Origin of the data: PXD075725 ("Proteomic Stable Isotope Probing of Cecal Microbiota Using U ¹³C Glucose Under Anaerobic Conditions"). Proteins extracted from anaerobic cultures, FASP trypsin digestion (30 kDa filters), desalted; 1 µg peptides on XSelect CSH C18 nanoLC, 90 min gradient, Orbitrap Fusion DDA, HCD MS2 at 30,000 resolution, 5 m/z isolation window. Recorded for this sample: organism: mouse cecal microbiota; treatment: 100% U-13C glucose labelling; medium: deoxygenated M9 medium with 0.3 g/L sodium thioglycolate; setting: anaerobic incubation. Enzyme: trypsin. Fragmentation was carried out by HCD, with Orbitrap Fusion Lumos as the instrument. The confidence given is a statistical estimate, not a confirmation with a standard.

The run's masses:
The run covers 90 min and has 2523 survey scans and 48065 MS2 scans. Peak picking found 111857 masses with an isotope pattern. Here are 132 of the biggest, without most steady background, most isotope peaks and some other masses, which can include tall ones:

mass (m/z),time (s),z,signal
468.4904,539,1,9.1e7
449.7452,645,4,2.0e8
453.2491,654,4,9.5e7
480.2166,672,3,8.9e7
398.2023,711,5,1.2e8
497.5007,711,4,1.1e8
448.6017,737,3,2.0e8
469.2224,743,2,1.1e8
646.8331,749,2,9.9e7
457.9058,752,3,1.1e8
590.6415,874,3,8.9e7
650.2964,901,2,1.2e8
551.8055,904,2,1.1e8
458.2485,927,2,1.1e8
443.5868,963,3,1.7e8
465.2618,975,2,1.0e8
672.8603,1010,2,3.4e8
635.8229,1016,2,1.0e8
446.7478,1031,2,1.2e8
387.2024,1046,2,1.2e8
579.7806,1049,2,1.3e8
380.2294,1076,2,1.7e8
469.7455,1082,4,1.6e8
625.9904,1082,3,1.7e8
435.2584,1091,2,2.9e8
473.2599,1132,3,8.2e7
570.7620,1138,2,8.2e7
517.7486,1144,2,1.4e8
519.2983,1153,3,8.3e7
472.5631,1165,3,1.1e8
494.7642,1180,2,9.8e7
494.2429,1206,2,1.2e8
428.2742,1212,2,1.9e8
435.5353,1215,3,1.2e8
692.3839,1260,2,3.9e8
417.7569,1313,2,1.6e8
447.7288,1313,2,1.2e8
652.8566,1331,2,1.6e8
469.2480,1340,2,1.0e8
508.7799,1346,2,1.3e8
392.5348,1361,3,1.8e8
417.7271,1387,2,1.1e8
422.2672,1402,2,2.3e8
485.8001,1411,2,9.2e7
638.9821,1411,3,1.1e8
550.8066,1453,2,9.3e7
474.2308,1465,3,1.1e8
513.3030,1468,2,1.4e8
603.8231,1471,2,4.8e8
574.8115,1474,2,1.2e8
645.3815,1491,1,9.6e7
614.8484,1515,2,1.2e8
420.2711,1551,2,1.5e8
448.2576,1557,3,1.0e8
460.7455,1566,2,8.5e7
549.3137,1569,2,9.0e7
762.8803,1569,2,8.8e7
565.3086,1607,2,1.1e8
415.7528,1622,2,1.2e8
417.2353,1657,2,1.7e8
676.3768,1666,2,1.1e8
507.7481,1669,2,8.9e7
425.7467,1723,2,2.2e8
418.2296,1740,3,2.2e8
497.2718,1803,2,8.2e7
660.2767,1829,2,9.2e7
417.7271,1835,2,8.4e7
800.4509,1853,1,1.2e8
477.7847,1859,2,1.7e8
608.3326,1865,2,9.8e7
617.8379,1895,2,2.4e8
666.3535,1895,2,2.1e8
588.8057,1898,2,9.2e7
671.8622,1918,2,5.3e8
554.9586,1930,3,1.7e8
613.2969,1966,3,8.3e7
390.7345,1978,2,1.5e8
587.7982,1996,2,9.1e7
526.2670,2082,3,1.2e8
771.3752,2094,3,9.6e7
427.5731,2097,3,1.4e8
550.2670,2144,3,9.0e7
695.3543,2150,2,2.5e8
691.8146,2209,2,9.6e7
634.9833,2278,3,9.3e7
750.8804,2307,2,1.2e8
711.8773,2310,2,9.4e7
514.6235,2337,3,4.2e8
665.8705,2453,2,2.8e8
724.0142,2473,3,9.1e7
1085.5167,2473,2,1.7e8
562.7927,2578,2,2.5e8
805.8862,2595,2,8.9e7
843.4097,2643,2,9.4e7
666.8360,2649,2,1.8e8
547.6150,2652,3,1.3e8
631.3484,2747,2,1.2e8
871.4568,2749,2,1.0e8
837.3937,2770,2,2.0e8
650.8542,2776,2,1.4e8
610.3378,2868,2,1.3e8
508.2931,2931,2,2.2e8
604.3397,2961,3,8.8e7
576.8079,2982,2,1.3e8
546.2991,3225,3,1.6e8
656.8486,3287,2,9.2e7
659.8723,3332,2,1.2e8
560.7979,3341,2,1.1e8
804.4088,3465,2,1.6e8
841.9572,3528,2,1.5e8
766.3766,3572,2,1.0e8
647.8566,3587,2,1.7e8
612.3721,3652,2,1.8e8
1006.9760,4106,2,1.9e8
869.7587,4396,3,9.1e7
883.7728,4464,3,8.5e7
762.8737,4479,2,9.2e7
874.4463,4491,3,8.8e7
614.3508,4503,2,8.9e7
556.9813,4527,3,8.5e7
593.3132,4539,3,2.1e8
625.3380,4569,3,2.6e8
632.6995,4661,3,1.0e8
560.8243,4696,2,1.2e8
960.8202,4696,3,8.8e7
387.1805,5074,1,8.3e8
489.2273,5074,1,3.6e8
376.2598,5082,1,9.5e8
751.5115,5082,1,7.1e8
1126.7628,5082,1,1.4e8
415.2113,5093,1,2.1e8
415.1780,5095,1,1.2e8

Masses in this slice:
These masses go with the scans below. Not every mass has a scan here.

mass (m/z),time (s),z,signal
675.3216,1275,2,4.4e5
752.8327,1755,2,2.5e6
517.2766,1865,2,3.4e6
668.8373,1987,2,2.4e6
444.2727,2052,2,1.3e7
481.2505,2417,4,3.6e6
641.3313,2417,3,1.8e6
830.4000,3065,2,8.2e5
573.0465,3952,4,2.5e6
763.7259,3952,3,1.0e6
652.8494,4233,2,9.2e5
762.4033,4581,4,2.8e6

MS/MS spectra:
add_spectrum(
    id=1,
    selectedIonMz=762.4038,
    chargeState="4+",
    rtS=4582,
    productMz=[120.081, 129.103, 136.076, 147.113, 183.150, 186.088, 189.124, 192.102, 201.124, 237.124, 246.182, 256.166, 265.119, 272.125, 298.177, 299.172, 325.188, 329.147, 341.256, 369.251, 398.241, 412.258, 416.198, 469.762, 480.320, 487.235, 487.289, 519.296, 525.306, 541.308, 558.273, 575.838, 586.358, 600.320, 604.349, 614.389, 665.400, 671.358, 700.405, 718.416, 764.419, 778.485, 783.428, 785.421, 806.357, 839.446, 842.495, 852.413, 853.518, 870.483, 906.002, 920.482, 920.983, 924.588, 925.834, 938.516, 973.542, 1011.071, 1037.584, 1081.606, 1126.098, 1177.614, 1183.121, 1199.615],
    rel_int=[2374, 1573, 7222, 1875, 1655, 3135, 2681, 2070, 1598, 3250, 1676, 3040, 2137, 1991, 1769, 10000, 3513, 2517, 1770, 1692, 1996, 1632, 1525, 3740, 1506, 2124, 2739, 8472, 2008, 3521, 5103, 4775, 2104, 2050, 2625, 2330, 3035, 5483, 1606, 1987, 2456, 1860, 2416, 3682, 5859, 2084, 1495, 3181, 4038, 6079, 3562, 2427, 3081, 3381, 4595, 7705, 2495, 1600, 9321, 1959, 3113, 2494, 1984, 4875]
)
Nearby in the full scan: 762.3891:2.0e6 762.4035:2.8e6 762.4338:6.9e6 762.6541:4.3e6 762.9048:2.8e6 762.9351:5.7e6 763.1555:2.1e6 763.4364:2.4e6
Interpreted peaks: 147.113 -> y1; 246.182 -> y2; 700.405 -> y6; 870.483 -> y16++; 906.002 -> y17++; 1126.098 -> y21++; 1183.121 -> y22++; 925.834 -> y26+++; 272.125 -> b3; 129.103 -> y1-H2O
Best match: DGVPSIINPDDLAGLEAALELKDKNPDVK (90%)

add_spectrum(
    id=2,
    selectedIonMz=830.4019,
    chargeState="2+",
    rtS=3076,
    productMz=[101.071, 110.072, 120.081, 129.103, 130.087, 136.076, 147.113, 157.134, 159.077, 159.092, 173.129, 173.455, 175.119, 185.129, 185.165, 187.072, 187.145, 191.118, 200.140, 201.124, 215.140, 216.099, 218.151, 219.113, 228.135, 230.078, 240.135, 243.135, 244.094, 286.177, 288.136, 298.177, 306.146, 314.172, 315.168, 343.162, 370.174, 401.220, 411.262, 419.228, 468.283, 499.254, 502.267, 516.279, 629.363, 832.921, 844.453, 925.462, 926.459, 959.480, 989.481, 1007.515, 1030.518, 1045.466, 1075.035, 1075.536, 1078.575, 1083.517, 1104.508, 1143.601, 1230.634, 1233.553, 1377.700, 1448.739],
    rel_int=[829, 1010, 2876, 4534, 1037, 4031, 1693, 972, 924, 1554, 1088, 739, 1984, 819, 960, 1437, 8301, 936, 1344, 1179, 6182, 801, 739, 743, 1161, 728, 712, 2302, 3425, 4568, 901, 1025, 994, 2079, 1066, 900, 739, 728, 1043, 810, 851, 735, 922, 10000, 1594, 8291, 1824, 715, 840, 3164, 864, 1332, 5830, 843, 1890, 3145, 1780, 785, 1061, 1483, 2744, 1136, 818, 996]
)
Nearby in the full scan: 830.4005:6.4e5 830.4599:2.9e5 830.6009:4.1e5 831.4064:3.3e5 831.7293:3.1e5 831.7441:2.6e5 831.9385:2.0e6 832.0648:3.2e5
Interpreted peaks: 175.119 -> y1; 989.481 -> y8; 1104.508 -> y9; 1233.553 -> y10; 243.135 -> b2; 314.172 -> b3; 215.140 -> a2; 286.177 -> a3; 101.071 -> Q immonium; 159.092 -> W immonium
Best match: IEALEDANSWQIDR (90%)

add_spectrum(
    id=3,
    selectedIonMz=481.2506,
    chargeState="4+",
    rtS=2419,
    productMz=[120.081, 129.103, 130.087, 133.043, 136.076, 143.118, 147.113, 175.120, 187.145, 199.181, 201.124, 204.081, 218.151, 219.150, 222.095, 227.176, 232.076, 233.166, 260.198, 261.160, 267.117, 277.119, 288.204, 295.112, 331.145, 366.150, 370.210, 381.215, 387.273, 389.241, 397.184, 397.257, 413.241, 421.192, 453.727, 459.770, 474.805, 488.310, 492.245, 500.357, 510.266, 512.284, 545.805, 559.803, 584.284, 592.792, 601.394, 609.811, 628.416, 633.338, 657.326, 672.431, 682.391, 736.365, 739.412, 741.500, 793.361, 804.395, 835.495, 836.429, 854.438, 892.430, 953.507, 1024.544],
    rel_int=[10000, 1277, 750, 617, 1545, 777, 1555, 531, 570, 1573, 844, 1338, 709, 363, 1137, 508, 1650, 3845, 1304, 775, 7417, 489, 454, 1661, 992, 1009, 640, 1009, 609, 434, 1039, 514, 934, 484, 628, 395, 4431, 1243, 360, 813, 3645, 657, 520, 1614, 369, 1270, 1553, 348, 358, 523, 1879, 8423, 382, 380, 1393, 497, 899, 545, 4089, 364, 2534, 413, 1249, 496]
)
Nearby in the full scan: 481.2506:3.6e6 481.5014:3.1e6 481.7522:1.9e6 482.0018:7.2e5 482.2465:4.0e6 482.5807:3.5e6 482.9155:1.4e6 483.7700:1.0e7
Interpreted peaks: 147.113 -> y1; 218.151 -> y2; 381.215 -> y3; 657.326 -> y5; 804.395 -> y6; 227.176 -> b2; 510.266 -> b9++; 559.803 -> b10++; 633.338 -> b11++; 129.103 -> y1-H2O; 130.087 -> y1-NH3; 201.124 -> y2-NH3; 492.245 -> y4-H2O; 199.181 -> a2; 120.081 -> F immonium; 136.076 -> Y immonium
Best match: IISAHREPDVFFEYAK (90%)
Apparently also in the isolation window: FLC[+57.0215]AVDGGLDHIK, 3+, precursor 482.25. Ions: 260.198 -> y2; 261.160 -> b2; 397.257 -> y3; 421.192 -> b3; 512.284 -> y4; 682.391 -> y6; 739.412 -> y7; 854.438 -> y8; 953.507 -> y9; 1024.544 -> y10

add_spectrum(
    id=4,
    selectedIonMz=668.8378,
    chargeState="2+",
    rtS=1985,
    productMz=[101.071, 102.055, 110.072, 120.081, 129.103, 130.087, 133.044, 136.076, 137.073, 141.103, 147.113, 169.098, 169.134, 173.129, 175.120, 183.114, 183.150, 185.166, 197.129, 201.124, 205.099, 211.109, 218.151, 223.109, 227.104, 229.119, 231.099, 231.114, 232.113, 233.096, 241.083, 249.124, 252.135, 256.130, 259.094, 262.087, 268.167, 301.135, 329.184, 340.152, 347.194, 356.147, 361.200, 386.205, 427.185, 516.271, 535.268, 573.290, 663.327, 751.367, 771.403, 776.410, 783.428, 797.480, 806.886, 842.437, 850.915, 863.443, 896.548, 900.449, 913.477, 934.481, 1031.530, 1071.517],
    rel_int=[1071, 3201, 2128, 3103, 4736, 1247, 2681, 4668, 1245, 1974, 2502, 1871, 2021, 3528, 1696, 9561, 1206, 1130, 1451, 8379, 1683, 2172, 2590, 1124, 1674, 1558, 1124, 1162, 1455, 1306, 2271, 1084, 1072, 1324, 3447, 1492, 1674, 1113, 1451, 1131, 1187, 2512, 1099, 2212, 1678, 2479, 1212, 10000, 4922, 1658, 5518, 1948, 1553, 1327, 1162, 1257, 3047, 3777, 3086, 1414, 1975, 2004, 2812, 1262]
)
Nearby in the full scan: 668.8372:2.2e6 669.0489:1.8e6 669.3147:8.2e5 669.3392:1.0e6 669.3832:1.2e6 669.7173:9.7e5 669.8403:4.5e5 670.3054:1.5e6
Interpreted peaks: 175.120 -> y1; 535.268 -> y5; 663.327 -> y7; 776.410 -> y8; 863.443 -> y9; 934.481 -> y10; 1031.530 -> y11; 516.271 -> y11++; 205.099 -> b2; 120.081 -> F immonium
Best match: FGTPASLGAGTMAR (99%)

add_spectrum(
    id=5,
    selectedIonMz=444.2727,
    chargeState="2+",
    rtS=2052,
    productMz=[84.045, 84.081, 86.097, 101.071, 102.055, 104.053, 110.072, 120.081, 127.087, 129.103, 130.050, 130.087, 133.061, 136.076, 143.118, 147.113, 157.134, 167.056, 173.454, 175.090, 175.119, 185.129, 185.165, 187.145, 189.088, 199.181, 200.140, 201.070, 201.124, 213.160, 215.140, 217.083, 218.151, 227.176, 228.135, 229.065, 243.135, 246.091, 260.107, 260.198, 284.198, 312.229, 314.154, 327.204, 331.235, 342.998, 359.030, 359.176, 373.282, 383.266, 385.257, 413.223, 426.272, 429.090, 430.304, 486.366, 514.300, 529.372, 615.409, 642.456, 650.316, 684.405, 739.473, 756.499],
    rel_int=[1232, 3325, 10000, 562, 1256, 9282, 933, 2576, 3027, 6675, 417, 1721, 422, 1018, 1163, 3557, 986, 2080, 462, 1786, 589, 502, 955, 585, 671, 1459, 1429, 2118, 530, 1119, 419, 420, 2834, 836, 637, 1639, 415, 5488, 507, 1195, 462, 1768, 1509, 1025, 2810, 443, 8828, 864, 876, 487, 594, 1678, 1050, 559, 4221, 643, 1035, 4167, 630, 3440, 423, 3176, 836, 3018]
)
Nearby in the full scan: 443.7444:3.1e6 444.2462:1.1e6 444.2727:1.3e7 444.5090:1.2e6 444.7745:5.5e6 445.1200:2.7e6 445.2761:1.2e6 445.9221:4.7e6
Interpreted peaks: 147.113 -> y1; 218.151 -> y2; 331.235 -> y3; 430.304 -> y4; 529.372 -> y5; 642.456 -> y6; 756.499 -> y7; 246.091 -> b2; 359.176 -> b3; 129.103 -> y1-H2O; 130.087 -> y1-NH3; 200.140 -> y2-H2O; 201.124 -> y2-NH3; 739.473 -> y7-NH3; 229.065 -> b2-NH3; 157.134 -> int(LA-CO); 185.129 -> int(LA); 185.165 -> int(IV-CO); 213.160 -> int(IV); 228.135 -> int(NI); 284.198 -> int(VLA); 312.229 -> int(IVV); 327.204 -> int(NIV); 383.266 -> int(VVLA); 426.272 -> int(NIVV); 84.081 -> K-NH3 immonium; 86.097 -> L/I immonium; 104.053 -> M immonium
Best match: MNIVVLAK (99%)
Apparently also in the isolation window: AMGLEIPR, 2+, precursor 443.74. Ions: 175.119 -> y1; 260.107 -> b3; 385.257 -> y3; 514.300 -> y4; 684.405 -> y6

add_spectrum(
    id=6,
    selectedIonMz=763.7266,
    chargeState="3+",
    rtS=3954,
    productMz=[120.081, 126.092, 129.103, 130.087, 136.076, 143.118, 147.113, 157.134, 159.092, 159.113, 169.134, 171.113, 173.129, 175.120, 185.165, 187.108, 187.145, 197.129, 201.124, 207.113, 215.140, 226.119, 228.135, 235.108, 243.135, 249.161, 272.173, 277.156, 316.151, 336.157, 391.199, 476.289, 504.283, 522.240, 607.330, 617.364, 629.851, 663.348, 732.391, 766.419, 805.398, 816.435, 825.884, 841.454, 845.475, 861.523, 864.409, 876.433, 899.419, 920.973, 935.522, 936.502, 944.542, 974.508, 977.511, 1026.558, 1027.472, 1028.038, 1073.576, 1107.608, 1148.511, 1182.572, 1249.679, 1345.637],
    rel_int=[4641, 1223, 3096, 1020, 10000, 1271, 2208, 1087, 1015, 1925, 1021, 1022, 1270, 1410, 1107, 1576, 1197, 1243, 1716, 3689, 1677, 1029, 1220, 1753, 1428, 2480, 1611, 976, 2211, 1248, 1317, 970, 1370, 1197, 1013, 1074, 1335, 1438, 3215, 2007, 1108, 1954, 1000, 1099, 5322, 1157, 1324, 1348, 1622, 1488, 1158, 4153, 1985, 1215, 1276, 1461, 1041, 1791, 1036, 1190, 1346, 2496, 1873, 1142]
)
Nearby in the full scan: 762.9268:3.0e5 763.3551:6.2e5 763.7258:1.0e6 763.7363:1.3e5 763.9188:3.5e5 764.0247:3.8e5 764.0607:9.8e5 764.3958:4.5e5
Interpreted peaks: 147.113 -> y1; 617.364 -> y5; 732.391 -> y6; 845.475 -> y7; 944.542 -> y8; 1107.608 -> y9; 920.973 -> y15++; 977.511 -> y16++; 1028.038 -> y17++; 235.108 -> b2; 336.157 -> b3; 1182.572 -> b10; 1345.637 -> b11; 129.103 -> y1-H2O; 130.087 -> y1-NH3; 207.113 -> a2; 391.199 -> int(FDK); 504.283 -> int(LFDK); 120.081 -> F immonium; 136.076 -> Y immonium
Best match: AYTLFDKDVEYVIDDNKIK (99%)

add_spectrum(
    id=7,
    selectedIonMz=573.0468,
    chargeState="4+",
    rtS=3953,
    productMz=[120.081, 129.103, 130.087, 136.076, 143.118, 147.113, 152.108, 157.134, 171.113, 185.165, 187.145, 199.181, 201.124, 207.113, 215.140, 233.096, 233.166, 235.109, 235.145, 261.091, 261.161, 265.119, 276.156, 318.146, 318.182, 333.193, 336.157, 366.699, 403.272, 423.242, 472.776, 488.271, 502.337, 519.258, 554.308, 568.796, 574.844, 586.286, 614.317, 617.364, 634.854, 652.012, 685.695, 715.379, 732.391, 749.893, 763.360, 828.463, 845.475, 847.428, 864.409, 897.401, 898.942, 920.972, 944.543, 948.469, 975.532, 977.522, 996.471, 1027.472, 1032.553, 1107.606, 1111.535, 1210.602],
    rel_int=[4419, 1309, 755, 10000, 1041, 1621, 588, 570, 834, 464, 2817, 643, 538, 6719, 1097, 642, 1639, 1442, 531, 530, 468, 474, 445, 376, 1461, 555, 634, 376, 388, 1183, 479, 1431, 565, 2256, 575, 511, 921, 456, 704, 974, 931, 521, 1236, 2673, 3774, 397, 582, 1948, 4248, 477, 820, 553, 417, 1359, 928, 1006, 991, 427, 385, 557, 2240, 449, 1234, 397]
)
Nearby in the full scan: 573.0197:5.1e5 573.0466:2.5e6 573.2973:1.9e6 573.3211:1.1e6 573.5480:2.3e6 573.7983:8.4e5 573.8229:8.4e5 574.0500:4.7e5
Same neutral mass as scan 6, in a different charge state and at about the same time. Recurring here: that scan's y1, y5, y6, y7, y8, y9, y15++ and y16++.
Interpreted peaks: 147.113 -> y1; 502.337 -> y4; 617.364 -> y5; 732.391 -> y6; 366.699 -> y6++; 845.475 -> y7; 423.242 -> y7++; 944.543 -> y8; 472.776 -> y8++; 1107.606 -> y9; 554.308 -> y9++; 920.972 -> y15++; 614.317 -> y15+++; 977.522 -> y16++; 652.012 -> y16+++; 685.695 -> y17+++; 235.109 -> b2; 336.157 -> b3; 129.103 -> y1-H2O; 130.087 -> y1-NH3; 318.146 -> b3-H2O; 207.113 -> a2; 568.796 -> precursor-NH3++++; 187.145 -> int(TL-CO); 215.140 -> int(TL); 233.166 -> int(LF-CO); 261.161 -> int(LF); 265.119 -> int(YT); 120.081 -> F immonium; 136.076 -> Y immonium
Best match: AYTLFDKDVEYVIDDNKIK (99%)

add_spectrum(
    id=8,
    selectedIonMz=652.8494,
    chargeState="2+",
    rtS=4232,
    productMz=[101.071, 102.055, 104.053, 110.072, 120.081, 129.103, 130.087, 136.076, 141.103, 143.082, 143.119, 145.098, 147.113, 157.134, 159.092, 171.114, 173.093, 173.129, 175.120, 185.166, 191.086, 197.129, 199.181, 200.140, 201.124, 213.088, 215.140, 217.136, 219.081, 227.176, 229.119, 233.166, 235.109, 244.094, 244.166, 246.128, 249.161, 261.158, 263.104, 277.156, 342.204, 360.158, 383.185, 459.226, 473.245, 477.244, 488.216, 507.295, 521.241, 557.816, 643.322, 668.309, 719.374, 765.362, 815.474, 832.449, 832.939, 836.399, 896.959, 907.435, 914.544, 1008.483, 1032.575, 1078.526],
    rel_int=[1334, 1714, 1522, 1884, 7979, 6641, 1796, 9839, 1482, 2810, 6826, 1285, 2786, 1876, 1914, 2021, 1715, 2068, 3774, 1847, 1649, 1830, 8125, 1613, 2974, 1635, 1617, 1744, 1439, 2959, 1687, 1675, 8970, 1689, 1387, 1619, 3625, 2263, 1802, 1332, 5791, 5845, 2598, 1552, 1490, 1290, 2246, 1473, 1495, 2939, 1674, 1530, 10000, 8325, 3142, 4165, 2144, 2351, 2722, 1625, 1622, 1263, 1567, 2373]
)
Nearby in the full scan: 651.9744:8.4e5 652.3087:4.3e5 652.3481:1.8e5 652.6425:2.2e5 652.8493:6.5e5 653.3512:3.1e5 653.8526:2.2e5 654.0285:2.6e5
Interpreted peaks: 147.113 -> y1; 261.158 -> y2; 507.295 -> y4; 719.374 -> y6; 1078.526 -> y9; 227.176 -> b2; 342.204 -> b3; 473.245 -> b4; 129.103 -> y1-H2O; 130.087 -> y1-NH3; 199.181 -> a2; 360.158 -> int(LDM); 459.226 -> int(PDFV); 104.053 -> M immonium; 120.081 -> F immonium
Best match: ILDMIPDFVNK (99%)
Apparently also in the isolation window: DFGPDAASAITAAPFDQMK, 3+, precursor 651.64. Ions: 263.104 -> b2; 521.241 -> y4; 668.309 -> y5; 765.362 -> y6; 836.399 -> y7; 907.435 -> y8; 1008.483 -> y9

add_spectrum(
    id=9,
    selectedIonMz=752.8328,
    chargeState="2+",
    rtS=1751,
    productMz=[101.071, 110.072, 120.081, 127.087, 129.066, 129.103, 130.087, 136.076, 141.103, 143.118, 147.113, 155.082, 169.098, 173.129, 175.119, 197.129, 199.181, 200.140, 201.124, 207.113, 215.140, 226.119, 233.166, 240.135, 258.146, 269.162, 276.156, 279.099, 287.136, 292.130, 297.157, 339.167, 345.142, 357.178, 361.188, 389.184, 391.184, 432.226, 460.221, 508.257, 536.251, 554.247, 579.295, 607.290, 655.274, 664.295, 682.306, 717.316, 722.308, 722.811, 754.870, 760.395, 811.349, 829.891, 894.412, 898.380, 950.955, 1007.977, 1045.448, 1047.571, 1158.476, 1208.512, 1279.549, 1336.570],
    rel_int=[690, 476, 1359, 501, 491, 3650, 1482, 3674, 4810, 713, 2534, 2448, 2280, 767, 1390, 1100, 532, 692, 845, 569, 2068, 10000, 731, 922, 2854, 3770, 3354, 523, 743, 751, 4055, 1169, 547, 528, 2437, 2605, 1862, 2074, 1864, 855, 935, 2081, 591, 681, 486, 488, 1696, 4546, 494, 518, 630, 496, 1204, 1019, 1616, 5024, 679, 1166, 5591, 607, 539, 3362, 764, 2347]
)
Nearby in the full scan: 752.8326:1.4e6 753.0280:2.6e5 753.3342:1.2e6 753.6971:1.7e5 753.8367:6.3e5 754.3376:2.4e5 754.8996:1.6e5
Interpreted peaks: 147.113 -> y1; 276.156 -> y2; 391.184 -> y3; 554.247 -> y4; 682.306 -> y5; 811.349 -> y6; 898.380 -> y7; 1045.448 -> y8; 1208.512 -> y9; 1279.549 -> y10; 1336.570 -> y11; 717.316 -> y12++; 169.098 -> b2; 226.119 -> b3; 297.157 -> b4; 460.221 -> b5; 607.290 -> b6; 129.103 -> y1-H2O; 130.087 -> y1-NH3; 258.146 -> y2-H2O; 664.295 -> y5-H2O; 141.103 -> a2; 269.162 -> a4; 432.226 -> a5; 579.295 -> a6; 127.087 -> int(PG-CO); 129.066 -> int(GA); 155.082 -> int(PG); 279.099 -> int(YD); 292.130 -> int(QY); 345.142 -> int(SEQ); 389.184 -> int(PGAY); 536.251 -> int(PGAYF); 101.071 -> Q immonium; 120.081 -> F immonium; 136.076 -> Y immonium
Best match: APGAYFSEQYDEK (99%)

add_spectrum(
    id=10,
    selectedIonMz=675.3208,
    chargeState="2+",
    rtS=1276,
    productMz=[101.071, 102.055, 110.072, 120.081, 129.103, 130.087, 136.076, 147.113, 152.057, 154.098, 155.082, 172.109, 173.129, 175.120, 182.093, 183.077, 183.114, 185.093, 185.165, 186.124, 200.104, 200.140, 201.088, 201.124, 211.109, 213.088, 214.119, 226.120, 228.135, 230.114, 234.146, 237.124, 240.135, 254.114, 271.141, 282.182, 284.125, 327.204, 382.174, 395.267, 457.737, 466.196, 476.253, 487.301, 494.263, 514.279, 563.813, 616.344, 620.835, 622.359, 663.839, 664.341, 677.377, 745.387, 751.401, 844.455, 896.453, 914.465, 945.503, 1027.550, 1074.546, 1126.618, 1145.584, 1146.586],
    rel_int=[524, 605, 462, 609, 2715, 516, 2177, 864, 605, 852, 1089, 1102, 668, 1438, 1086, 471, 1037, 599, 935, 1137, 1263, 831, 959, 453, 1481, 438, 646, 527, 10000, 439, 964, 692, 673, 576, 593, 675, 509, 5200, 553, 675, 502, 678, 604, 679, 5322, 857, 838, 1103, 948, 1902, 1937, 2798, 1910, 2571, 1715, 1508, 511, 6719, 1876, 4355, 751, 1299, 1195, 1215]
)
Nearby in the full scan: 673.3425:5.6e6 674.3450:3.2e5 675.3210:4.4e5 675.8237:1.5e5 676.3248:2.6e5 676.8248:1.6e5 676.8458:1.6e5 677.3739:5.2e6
Interpreted peaks: no assignments
Best match: no peptide assigned

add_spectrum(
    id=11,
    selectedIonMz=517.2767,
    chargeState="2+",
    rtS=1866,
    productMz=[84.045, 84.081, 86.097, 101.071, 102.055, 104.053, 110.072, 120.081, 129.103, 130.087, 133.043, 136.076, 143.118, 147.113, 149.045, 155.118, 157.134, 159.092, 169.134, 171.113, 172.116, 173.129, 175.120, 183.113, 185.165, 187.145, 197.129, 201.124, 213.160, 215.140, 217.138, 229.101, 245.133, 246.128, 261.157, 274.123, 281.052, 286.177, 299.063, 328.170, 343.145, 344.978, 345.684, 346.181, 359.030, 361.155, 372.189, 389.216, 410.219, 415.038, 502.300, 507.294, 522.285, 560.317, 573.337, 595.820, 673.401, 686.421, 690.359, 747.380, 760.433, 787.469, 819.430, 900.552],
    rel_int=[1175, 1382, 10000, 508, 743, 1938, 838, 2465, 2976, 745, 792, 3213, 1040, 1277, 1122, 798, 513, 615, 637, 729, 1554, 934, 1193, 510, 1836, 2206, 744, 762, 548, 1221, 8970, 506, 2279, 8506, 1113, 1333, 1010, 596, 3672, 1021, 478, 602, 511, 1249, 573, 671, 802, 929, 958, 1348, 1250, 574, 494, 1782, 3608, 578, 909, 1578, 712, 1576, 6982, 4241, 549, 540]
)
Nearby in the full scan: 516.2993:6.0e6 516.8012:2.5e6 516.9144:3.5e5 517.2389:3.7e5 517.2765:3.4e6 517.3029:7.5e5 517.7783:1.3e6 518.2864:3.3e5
Interpreted peaks: 175.120 -> y1; 560.317 -> y5; 673.401 -> y6; 760.433 -> y7; 274.123 -> b2; 361.155 -> b3; 343.145 -> b3-H2O; 133.043 -> a1; 246.128 -> a2; 86.097 -> L/I immonium
Best match: C[+57.0215]ISLSNIAR (99%)
Apparently also in the isolation window: MLTIAIQNK, 2+, precursor 516.30. Ions: 147.113 -> y1; 245.133 -> b2; 261.157 -> y2; 346.181 -> b3; 389.216 -> y3; 502.300 -> y4; 573.337 -> y5; 686.421 -> y6; 787.469 -> y7; 900.552 -> y8

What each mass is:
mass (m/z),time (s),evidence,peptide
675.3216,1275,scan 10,unlabelled
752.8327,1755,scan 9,APGAYFSEQYDEK
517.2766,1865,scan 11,C[+57.0215]ISLSNIAR
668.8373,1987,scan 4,FGTPASLGAGTMAR
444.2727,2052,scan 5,MNIVVLAK
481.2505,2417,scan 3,IISAHREPDVFFEYAK
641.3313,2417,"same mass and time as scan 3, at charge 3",IISAHREPDVFFEYAK
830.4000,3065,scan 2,IEALEDANSWQIDR
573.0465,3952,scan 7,AYTLFDKDVEYVIDDNKIK
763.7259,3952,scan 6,AYTLFDKDVEYVIDDNKIK
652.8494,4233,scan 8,ILDMIPDFVNK
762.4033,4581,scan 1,DGVPSIINPDDLAGLEAALELKDKNPDVK